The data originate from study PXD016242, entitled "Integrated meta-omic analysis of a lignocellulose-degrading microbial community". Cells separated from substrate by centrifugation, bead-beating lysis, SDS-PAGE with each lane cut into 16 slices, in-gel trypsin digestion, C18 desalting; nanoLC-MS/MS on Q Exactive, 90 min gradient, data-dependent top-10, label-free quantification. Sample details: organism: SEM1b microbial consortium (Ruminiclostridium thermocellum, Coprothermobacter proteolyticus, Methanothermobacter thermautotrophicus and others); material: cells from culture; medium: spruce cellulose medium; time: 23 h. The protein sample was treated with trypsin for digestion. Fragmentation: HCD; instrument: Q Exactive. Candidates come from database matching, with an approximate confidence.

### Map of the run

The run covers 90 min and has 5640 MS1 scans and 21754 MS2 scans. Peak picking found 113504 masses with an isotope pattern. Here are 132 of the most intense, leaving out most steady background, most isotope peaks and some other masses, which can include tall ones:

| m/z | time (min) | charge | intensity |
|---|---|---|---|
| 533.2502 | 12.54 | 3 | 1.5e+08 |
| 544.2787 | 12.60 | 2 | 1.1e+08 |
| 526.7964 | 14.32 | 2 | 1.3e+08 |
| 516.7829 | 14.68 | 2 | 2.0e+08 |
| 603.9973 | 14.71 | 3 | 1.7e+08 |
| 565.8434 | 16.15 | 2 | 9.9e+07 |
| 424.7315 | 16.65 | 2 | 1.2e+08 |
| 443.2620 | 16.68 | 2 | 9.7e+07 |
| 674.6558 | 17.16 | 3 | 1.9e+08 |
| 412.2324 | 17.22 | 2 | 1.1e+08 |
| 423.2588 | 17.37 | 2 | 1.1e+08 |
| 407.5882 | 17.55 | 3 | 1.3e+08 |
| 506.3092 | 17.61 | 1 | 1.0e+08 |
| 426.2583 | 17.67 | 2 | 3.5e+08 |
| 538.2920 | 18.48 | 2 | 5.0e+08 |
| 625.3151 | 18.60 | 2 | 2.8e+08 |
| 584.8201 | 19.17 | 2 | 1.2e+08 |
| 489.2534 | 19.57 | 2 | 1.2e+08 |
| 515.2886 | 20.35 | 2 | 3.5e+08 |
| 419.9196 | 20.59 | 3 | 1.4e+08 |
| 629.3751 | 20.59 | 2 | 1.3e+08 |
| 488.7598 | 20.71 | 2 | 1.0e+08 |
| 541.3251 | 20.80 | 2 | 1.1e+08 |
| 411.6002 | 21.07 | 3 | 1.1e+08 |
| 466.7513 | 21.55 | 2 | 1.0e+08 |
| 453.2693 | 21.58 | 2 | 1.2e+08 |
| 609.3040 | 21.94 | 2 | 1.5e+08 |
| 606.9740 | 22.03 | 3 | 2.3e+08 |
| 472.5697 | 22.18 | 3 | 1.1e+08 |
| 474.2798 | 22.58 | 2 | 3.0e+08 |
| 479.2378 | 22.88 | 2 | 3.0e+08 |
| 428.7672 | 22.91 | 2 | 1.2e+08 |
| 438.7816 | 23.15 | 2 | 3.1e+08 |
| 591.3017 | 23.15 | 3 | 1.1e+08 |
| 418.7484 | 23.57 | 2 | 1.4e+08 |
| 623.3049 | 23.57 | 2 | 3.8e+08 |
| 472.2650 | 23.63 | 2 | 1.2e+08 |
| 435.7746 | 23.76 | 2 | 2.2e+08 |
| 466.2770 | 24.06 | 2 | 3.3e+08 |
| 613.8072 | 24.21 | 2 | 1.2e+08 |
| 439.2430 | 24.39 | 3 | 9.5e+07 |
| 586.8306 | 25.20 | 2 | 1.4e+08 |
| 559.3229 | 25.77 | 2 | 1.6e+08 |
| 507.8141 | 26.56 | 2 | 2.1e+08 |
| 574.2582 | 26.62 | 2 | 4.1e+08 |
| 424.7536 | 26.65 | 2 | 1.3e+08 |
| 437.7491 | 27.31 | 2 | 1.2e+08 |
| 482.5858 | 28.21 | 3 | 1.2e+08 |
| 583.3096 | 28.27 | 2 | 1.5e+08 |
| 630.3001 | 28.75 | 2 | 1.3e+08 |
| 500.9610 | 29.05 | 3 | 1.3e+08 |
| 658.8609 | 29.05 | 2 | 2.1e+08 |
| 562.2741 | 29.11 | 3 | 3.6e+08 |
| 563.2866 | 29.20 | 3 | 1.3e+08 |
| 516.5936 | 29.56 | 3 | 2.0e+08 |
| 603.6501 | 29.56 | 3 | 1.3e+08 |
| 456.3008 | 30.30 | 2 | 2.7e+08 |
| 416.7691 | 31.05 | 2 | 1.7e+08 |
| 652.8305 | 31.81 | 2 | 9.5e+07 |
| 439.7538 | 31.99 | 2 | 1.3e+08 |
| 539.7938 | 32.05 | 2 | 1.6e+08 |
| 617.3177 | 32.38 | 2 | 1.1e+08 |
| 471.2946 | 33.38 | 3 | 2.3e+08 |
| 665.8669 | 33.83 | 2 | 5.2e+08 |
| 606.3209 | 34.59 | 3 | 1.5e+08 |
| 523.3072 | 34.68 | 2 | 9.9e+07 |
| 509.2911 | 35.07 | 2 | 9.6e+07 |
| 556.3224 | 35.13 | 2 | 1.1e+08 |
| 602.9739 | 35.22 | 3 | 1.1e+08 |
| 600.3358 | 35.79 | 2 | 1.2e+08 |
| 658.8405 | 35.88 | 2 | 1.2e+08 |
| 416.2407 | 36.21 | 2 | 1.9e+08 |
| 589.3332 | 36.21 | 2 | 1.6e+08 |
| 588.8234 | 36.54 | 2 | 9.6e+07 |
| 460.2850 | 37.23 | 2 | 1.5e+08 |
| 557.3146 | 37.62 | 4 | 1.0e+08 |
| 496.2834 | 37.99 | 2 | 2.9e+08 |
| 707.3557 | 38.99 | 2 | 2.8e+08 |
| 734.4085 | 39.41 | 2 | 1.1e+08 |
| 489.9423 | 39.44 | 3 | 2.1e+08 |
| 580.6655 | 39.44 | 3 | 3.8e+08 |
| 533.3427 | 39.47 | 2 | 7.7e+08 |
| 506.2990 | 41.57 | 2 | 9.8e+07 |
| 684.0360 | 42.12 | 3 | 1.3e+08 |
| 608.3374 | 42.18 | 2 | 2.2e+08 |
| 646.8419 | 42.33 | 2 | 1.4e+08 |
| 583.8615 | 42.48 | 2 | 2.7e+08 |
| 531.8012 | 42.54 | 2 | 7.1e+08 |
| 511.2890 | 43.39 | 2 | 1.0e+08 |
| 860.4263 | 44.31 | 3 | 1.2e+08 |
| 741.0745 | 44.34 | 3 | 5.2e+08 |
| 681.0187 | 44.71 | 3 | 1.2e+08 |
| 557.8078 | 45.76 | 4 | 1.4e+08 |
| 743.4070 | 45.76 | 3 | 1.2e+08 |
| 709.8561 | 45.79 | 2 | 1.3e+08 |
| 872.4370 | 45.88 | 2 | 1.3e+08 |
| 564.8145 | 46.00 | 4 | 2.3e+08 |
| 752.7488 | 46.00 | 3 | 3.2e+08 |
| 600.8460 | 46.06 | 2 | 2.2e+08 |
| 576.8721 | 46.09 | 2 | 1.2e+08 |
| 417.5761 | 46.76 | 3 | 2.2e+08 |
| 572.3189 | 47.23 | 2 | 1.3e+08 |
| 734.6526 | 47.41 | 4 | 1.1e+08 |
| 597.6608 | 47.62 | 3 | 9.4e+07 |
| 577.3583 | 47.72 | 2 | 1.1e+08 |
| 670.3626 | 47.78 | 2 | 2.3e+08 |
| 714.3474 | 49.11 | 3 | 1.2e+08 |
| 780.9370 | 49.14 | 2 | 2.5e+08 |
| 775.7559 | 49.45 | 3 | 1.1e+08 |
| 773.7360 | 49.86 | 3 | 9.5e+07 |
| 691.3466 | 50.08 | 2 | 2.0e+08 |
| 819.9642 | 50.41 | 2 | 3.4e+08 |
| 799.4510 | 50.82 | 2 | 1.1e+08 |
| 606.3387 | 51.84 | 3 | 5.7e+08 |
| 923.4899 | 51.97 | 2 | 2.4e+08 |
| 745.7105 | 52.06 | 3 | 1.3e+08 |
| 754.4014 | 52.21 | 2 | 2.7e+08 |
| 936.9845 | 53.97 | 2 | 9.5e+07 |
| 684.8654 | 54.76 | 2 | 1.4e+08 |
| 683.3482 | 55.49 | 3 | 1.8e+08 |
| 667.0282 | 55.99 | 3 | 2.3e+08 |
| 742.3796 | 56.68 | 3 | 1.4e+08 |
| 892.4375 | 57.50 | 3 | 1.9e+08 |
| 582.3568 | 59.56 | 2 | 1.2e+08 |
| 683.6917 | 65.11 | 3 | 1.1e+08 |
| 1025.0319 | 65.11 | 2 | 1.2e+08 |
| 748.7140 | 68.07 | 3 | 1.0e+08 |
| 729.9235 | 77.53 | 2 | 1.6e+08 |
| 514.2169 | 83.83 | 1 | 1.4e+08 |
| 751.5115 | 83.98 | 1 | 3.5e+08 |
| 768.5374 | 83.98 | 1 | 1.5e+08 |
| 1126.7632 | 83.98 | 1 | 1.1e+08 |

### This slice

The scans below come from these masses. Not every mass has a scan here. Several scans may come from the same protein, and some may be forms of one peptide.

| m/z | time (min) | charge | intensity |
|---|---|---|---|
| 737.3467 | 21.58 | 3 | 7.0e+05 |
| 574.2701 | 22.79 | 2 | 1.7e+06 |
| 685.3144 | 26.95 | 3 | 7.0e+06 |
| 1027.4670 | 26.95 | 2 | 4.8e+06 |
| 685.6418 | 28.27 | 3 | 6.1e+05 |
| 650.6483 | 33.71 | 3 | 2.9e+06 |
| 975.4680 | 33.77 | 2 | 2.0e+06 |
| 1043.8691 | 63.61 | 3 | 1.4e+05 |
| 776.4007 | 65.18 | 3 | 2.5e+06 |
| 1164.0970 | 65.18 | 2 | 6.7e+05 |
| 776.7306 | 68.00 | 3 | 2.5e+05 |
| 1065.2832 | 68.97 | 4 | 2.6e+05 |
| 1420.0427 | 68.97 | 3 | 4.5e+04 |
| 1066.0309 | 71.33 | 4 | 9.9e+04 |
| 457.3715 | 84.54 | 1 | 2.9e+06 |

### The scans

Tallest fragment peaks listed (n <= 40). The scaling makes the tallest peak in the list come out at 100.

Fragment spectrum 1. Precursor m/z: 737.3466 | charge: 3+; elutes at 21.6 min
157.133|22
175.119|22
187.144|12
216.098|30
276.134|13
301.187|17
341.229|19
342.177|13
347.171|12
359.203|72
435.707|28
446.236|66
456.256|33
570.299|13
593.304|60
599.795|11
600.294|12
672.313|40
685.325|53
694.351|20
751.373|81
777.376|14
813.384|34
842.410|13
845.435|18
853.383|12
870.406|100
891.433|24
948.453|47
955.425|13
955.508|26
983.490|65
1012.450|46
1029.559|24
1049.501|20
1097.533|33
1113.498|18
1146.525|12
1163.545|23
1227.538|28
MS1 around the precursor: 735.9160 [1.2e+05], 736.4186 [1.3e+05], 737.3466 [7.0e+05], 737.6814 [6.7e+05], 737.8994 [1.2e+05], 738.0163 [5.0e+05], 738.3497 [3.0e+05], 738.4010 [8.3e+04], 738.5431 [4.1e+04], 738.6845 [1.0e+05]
Suggested sequence: RALDNDQGLNTGGM(ox)GTFSPSR (0.99)
Ions assigned:
y1+	175.119
y3+	359.203
y4+	446.236
y5+	593.304
y6+	694.351
y7+	751.373
y9+	955.425
y10+	1012.450
y11+	1113.498
y12+	1227.538
b3+	341.229
b4+	456.256
b5+	570.299
b6+	685.325
b7+	813.384
b8+	870.406
b8++	435.707
b9+	983.490
b10+	1097.533
b11++	599.795
y3-NH3+	342.177
y9-CH4SO+	891.433
y10-CH4SO+	948.453
y11-CH4SO+	1049.501
y12-CH4SO+	1163.545
b8-NH3+	853.383
a8+	842.410
NT internal	216.098
b11++ iso1	600.294

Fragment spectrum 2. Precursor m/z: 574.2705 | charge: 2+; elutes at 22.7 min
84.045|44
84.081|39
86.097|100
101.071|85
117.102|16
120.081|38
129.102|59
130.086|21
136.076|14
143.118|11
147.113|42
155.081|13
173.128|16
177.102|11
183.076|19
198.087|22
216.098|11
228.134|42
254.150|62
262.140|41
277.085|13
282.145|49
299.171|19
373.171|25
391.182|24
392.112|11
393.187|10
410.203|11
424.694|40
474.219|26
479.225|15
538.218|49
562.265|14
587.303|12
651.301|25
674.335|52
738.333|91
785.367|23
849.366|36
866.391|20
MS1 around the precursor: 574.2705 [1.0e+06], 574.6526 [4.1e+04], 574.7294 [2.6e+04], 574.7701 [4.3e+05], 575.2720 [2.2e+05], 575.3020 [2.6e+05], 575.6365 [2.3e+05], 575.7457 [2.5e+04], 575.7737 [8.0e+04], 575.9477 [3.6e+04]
Suggested sequence: (pyro)-QAVQSIM(ox)EDK (0.99)
Ions assigned:
y1+	147.113
y2+	262.140
y3+	391.182
y4+	538.218
y5+	651.301
y6+	738.333
y7+	866.391
b2+	183.076
b3+	282.145
b4+	410.203
y1-H2O+	129.102
y1-NH3+	130.086
y3-H2O+	373.171
y4-CH4SO+	474.219
y5-CH4SO+	587.303
y6-CH4SO+	674.335
y7-NH3+	849.366
y7-H2O++	424.694
b5-H2O+	479.225
a1+	84.045
a2+	155.081
a3+	254.150
QS-H2O internal	198.087
QS internal	216.098
VQ internal	228.134
M(ox)E internal	277.085
AVQ internal	299.171
M(ox)ED internal	392.112
imm(K-NH3)	84.081
imm(L/I)	86.097
imm(Q)	101.071

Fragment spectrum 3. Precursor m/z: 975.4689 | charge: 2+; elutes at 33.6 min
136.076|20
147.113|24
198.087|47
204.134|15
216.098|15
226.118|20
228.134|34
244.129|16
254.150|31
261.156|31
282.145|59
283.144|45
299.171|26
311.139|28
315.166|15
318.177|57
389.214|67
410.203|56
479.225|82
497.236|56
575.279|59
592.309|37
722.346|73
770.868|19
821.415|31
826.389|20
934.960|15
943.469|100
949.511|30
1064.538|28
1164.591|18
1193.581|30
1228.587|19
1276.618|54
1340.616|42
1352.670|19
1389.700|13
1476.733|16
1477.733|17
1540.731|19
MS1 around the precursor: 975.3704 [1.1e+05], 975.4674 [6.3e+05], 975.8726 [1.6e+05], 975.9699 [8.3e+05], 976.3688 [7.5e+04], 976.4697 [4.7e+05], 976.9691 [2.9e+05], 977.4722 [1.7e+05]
Against scan 2, the neutral mass is about 802.40 Da heavier. Shared peaks include that scan's b3+, b4+ and y1+. Moved by the same mass: scan 2's y2+ to 1064.538 (y10+ here), y3+ to 1193.581 (y11+ here), y4+ to 1340.616 (y12+ here), y6+ to 1540.731 (y14+ here).
Suggested sequence: (pyro)-QAVQSIM(ox)EDKVFGEAGNK (0.99)
Ions assigned:
y1+	147.113
y2+	261.156
y3+	318.177
y4+	389.214
y6+	575.279
y7+	722.346
y8+	821.415
y9+	949.511
y10+	1064.538
y11+	1193.581
y12+	1340.616
y14+	1540.731
y14++	770.868
b3+	282.145
b4+	410.203
b5+	497.236
b11+	1228.587
y2-NH3+	244.129
y12-CH4SO+	1276.618
y13-CH4SO+	1389.700
y14-CH4SO+	1476.733
y15-NH3++	826.389
b5-H2O+	479.225
b6-H2O+	592.309
b11-CH4SO+	1164.591
a3+	254.150
prec-CH4SO++	943.469
QS-H2O internal	198.087
QS internal	216.098
VQ internal	228.134
AVQ internal	299.171
VQS internal	315.166
y14-CH4SO+ iso1	1477.733

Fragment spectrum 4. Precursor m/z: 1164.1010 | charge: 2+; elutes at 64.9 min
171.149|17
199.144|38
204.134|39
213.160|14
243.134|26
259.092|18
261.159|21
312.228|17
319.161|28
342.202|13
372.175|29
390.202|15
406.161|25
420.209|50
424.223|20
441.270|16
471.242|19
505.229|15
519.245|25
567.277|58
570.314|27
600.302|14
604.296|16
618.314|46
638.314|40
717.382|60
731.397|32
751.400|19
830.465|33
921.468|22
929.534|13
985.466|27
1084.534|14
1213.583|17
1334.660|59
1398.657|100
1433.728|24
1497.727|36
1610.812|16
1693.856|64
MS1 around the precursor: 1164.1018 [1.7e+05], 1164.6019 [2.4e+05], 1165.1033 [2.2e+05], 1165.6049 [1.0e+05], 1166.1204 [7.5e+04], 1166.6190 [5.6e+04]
Suggested sequence: VVIEEFLVGQEVSM(ox)LAFTDGK (0.99)
Ions assigned:
y2+	204.134
y3+	319.161
y4+	420.209
y5+	567.277
y6+	638.314
y7+	751.400
y9+	985.466
y10+	1084.534
y11+	1213.583
y13+	1398.657
y14+	1497.727
y15+	1610.812
b2+	199.144
b3+	312.228
b4+	441.270
b5+	570.314
b6+	717.382
b7+	830.465
b8+	929.534
y9-CH4SO+	921.468
y13-CH4SO+	1334.660
y14-CH4SO+	1433.728
a2+	171.149
VI internal	213.160
IE internal	243.134
EE internal	259.092
FL internal	261.159
VIE internal	342.202
IEE internal	372.175
EFL internal	390.202
EEF internal	406.161
VIEE internal	471.242
IEEF internal	519.245

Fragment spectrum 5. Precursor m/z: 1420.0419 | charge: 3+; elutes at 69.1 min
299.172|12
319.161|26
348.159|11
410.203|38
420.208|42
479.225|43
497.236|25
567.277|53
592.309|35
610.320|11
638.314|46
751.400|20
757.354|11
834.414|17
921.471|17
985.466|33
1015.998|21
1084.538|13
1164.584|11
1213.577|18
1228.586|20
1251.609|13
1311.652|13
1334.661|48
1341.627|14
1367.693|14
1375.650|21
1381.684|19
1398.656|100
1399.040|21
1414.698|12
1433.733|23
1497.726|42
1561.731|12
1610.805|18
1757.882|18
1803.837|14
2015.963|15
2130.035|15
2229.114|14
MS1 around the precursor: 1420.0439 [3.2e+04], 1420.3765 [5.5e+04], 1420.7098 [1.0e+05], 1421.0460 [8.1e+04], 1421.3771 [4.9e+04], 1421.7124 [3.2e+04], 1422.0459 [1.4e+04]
Relative to scan 3, the neutral mass is about 2308.18 Da heavier. Shared peaks include that scan's b4+, b5+ and b11+.
Suggested sequence: (pyro)-QAVQSIM(ox)EDKVFGEAGNKVVIEEFLVGQEVSM(ox)LAFTDGK (0.99)
Ions assigned:
y3+	319.161
y4+	420.208
y5+	567.277
y6+	638.314
y7+	751.400
y9+	985.466
y10+	1084.538
y11+	1213.577
y12+	1341.627
y13+	1398.656
y14+	1497.726
y15+	1610.805
y16+	1757.882
y18+	2015.963
b4+	410.203
b5+	497.236
b6+	610.320
b7+	757.354
b11+	1228.586
b12+	1375.650
b14+	1561.731
b17+	1803.837
b19++	1015.998
b20+	2130.035
y9-CH4SO+	921.471
y13-CH4SO+	1334.661
y14-CH4SO+	1433.733
b5-H2O+	479.225
b6-H2O+	592.309
b11-CH4SO+	1164.584
b12-CH4SO+	1311.652
AVQ internal	299.172
SIM(ox) internal	348.159

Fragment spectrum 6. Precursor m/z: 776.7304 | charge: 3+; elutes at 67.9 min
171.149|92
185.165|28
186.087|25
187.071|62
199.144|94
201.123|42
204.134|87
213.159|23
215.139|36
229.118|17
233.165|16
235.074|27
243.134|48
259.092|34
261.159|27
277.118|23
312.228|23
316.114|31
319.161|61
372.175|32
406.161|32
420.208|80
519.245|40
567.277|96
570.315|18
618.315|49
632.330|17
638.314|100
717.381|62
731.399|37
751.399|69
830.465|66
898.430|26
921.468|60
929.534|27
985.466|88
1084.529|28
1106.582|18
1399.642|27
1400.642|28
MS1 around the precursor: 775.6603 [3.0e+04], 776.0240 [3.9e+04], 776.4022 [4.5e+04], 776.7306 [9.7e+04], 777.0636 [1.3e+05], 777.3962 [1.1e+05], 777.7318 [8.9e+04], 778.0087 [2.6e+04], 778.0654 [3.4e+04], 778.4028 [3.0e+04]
Compared with scan 4, the neutral mass is about 0.98 Da heavier. Shared peaks include that scan's y2+, y3+, y4+, y5+, y6+, y7+, y9+ and y10+. Shifted by that mass: that scan's y13+ to 1399.642.
Suggested sequence: VVIEEFLVGQ(deam)EVSM(ox)LAFTDGK (0.95)
Ions assigned:
y2+	204.134
y3+	319.161
y4+	420.208
y5+	567.277
y6+	638.314
y7+	751.399
y8+	898.430
y9+	985.466
y10+	1084.529
y13+	1399.642
b2+	199.144
b3+	312.228
b5+	570.315
b6+	717.381
b7+	830.465
b8+	929.534
y9-CH4SO+	921.468
a2+	171.149
VI-CO internal	185.165
GQ(deam) internal	187.071
EV-CO internal	201.123
VI internal	213.159
IE-CO internal	215.139
EV internal	229.118
FL-CO internal	233.165
SM(ox) internal	235.074
IE internal	243.134
EE internal	259.092
FL internal	261.159
EF internal	277.118
GQ(deam)E internal	316.114
IEE internal	372.175
EEF internal	406.161
IEEF internal	519.245
y13+ iso1	1400.642

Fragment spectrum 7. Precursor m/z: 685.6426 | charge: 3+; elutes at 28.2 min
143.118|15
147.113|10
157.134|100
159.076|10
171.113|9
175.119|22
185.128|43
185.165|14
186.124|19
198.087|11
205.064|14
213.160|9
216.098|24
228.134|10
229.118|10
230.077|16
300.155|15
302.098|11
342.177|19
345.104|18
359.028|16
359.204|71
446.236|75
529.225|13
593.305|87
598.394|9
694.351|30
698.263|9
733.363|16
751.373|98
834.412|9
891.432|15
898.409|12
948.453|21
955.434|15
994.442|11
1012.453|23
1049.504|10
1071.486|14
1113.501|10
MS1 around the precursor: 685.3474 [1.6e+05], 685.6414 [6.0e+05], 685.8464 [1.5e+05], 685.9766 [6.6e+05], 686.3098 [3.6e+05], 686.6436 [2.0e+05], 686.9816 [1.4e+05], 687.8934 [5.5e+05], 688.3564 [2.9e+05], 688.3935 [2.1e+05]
Against scan 1, this peptide measures about 155.11 Da lighter. The peaks in common include scan 1's y3+, y4+, y5+, y6+, y7+, y9+, y10+ and y11+.
Suggested sequence: ALDNDQ(deam)GLNTGGM(ox)GTFSPSR (0.70); or ALDNDQGLN(deam)TGGM(ox)GTFSPSR (0.15); or ALDN(deam)DQGLNTGGM(ox)GTFSPSR (0.05)
The peaks do not settle the modification site.
Ions assigned, taking the likeliest candidate:
y1+	175.119
y3+	359.204
y4+	446.236
y5+	593.305
y6+	694.351
y7+	751.373
y8+	898.409
y9+	955.434
y10+	1012.453
y11+	1113.501
b2+	185.128
b3+	300.155
b5+	529.225
y3-NH3+	342.177
y7-H2O+	733.363
y8-CH4SO+	834.412
y9-CH4SO+	891.432
y10-CH4SO+	948.453
y10-H2O+	994.442
y11-CH4SO+	1049.504
b7-NH3+	698.263
a2+	157.134
GL-CO internal	143.118
TG internal	159.076
GL internal	171.113
NT-H2O internal	198.087
GM(ox) internal	205.064
NT internal	216.098
LN internal	228.134
LD internal	229.118
DN internal	230.077
DQ(deam)G internal	302.098
DND internal	345.104

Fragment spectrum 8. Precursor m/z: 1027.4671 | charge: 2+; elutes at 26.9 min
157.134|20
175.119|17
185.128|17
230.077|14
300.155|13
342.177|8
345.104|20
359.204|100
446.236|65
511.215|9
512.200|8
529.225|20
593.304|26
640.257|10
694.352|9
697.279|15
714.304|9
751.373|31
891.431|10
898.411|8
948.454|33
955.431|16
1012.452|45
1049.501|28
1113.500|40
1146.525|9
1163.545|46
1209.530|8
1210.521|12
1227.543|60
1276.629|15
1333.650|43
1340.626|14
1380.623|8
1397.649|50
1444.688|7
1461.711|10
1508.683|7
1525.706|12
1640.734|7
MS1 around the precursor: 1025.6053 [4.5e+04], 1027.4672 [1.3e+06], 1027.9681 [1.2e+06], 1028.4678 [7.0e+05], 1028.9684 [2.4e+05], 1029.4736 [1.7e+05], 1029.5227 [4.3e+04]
Compared with scan 1, the neutral mass is about 156.10 Da lighter. Recurring here: that scan's y4+, y5+, y6+, y7+, y9+, y10+, y11+ and y12+. Moved by the same mass: scan 1's b3+ to 185.128 (b2+ here), b4+ to 300.155 (b3+ here), b6+ to 529.225 (b5+ here), b8+ to 714.304 (b7+ here).
Suggested sequence: ALDNDQGLNTGGM(ox)GTFSPSR (0.99)
Ions assigned:
y1+	175.119
y3+	359.204
y4+	446.236
y5+	593.304
y6+	694.352
y7+	751.373
y8+	898.411
y9+	955.431
y10+	1012.452
y11+	1113.500
y12+	1227.543
y13+	1340.626
y14+	1397.649
y15+	1525.706
y16+	1640.734
b2+	185.128
b3+	300.155
b5+	529.225
b7+	714.304
y3-NH3+	342.177
y9-CH4SO+	891.431
y10-CH4SO+	948.454
y11-CH4SO+	1049.501
y12-CH4SO+	1163.545
y12-H2O+	1209.530
y12-NH3+	1210.521
y13-CH4SO+	1276.629
y14-CH4SO+	1333.650
y14-NH3+	1380.623
y15-CH4SO+	1461.711
y15-NH3+	1508.683
b5-H2O+	511.215
b5-NH3+	512.200
b6-NH3+	640.257
b7-NH3+	697.279
a2+	157.134
DN internal	230.077
DND internal	345.104

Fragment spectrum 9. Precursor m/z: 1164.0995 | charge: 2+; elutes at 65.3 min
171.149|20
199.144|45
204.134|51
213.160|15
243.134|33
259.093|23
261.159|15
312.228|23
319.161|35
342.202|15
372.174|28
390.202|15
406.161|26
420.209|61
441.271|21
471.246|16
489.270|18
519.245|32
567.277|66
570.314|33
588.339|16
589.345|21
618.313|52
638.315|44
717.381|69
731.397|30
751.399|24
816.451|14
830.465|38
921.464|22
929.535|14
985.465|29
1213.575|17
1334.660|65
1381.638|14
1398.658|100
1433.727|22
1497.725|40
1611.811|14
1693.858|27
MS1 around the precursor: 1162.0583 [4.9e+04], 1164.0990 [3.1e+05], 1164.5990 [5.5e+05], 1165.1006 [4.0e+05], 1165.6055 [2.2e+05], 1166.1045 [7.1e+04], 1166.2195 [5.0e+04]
Same precursor as scan 4 and at about the same time. The peaks in common include that scan's y4+, y5+, y6+, y7+, y9+, y11+, y13+ and y14+.
Suggested sequence: VVIEEFLVGQEVSM(ox)LAFTDGK (0.99)
Ions assigned:
y2+	204.134
y3+	319.161
y4+	420.209
y5+	567.277
y6+	638.315
y7+	751.399
y9+	985.465
y11+	1213.575
y13+	1398.658
y14+	1497.725
b2+	199.144
b3+	312.228
b4+	441.271
b5+	570.314
b6+	717.381
b7+	830.465
b8+	929.535
y9-CH4SO+	921.464
y13-CH4SO+	1334.660
y13-NH3+	1381.638
y14-CH4SO+	1433.727
a2+	171.149
VI internal	213.160
IE internal	243.134
EE internal	259.093
FL internal	261.159
VIE internal	342.202
IEE internal	372.174
EFL internal	390.202
EEF internal	406.161
VIEE internal	471.246
EFLV internal	489.270
IEEF internal	519.245

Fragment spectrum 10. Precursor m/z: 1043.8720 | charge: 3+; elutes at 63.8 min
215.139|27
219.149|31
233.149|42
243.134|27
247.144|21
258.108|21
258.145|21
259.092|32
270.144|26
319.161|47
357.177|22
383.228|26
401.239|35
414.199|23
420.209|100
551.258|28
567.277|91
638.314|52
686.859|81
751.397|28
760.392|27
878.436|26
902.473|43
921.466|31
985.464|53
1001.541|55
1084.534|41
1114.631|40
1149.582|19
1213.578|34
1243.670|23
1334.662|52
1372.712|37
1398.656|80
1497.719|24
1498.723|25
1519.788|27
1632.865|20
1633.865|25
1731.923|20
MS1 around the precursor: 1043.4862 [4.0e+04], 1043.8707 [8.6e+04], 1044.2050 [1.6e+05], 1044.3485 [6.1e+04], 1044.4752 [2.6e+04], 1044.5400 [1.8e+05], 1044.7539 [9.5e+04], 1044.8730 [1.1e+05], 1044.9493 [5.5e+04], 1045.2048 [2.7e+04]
Against scan 4, this peptide measures about 802.41 Da heavier. Recurring here: that scan's y5+, y6+, y7+, y9+, y10+, y11+, y13+ and y14+. Moved by the same mass: that scan's b2+ to 1001.541 (b10+ here), b3+ to 1114.631 (b11+ here), b4+ to 1243.670 (b12+ here), b5+ to 1372.712 (b13+ here), b6+ to 1519.788 (b14+ here).
Suggested sequence: VFGEAGNKVVIEEFLVGQEVSM(ox)LAFTDGK (0.99)
Ions assigned:
y3+	319.161
y4+	420.209
y5+	567.277
y6+	638.314
y7+	751.397
y9+	985.464
y10+	1084.534
y11+	1213.578
y13+	1398.656
y14+	1497.719
b2+	247.144
b9+	902.473
b10+	1001.541
b11+	1114.631
b12+	1243.670
b13+	1372.712
b13++	686.859
b14+	1519.788
b14++	760.392
b15+	1632.865
b16+	1731.923
y9-CH4SO+	921.466
y11-CH4SO+	1149.582
y13-CH4SO+	1334.662
a2+	219.149
IE-CO internal	215.139
IE internal	243.134
QE internal	258.108
EE internal	259.092
QEV internal	357.177
VGQE internal	414.199
y14+ iso1	1498.723
b15+ iso1	1633.865

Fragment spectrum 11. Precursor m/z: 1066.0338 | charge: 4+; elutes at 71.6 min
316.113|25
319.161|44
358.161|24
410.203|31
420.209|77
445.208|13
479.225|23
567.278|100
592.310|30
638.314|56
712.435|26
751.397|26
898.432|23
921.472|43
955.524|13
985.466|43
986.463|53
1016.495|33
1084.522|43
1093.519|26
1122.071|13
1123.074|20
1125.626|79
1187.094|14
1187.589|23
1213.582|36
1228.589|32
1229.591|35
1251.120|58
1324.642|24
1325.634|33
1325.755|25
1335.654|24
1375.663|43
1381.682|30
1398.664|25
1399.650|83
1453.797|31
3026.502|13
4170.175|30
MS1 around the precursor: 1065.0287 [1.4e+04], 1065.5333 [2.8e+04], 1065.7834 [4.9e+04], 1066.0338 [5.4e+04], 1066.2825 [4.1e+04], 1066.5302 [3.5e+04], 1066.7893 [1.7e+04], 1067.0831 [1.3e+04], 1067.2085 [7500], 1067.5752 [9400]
Relative to scan 6, this peptide measures about 1932.94 Da heavier. The peaks in common include that scan's y4+, y5+, y6+, y7+, y8+, y9+, y10+ and y13+.
Suggested sequence: Q(deam)AVQSIMEDKVFGEAGNKVVIEEFLVGQ(deam)EVSM(ox)LAFTDGK (0.50); or QAVQSIMEDKVFGEAGN(deam)KVVIEEFLVGQEVSM(ox)LAFTDGK as its M+1 isotope (0.25); or QAVQSIMEDKVFGEAGN(deam)KVVIEEFLVGQ(deam)EVSM(ox)LAFTDGK (0.05); or something unlisted (0.20)
Ions assigned, taking the likeliest candidate:
y3+	319.161
y4+	420.209
y5+	567.278
y6+	638.314
y7+	751.397
y8+	898.432
y9+	985.466
y10+	1084.522
y11+	1213.582
y13+	1399.650
b21++	1123.074
b22++	1187.589
y9-CH4SO+	921.472
b4-H2O+	410.203
GQ(deam)E internal	316.113
Q(deam)EV internal	358.161

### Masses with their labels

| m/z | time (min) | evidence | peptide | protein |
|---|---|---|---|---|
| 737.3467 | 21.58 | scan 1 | RALDNDQGLNTGGM(ox)GTFSPSR | purD |
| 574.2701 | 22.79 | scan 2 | (pyro)-QAVQSIM(ox)EDK | purD |
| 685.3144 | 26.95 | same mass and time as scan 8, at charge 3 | ALDNDQGLNTGGM(ox)GTFSPSR | purD |
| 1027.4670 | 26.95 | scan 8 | ALDNDQGLNTGGM(ox)GTFSPSR | purD |
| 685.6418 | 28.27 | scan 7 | ALDNDQ(deam)GLNTGGM(ox)GTFSPSR (site uncertain) | purD |
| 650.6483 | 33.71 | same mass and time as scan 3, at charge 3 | (pyro)-QAVQSIM(ox)EDKVFGEAGNK | purD |
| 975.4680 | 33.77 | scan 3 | (pyro)-QAVQSIM(ox)EDKVFGEAGNK | purD |
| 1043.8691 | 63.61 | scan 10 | VFGEAGNKVVIEEFLVGQEVSM(ox)LAFTDGK | purD |
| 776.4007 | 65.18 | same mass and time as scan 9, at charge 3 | VVIEEFLVGQEVSM(ox)LAFTDGK | purD |
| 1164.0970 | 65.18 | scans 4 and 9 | VVIEEFLVGQEVSM(ox)LAFTDGK | purD |
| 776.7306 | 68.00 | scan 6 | VVIEEFLVGQ(deam)EVSM(ox)LAFTDGK | purD |
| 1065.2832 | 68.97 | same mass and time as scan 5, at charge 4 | (pyro)-QAVQSIM(ox)EDKVFGEAGNKVVIEEFLVGQEVSM(ox)LAFTDGK | purD |
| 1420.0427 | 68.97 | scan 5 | (pyro)-QAVQSIM(ox)EDKVFGEAGNKVVIEEFLVGQEVSM(ox)LAFTDGK | purD |
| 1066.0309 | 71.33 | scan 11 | Q(deam)AVQSIMEDKVFGEAGNKVVIEEFLVGQ(deam)EVSM(ox)LAFTDGK (uncertain) | purD, if the peptide is right |
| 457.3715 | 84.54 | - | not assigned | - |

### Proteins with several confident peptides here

- Scans 1, 2, 3, 4, 5, 6, 7, 8, 9 and 10: 7 peptides of Phosphoribosylamine--glycine ligase (purD, A3DEU8, Acetivibrio thermocellus). These scans cover residues 164-202 and 215-235 of its 419 residues. Scan 11 may belong here too.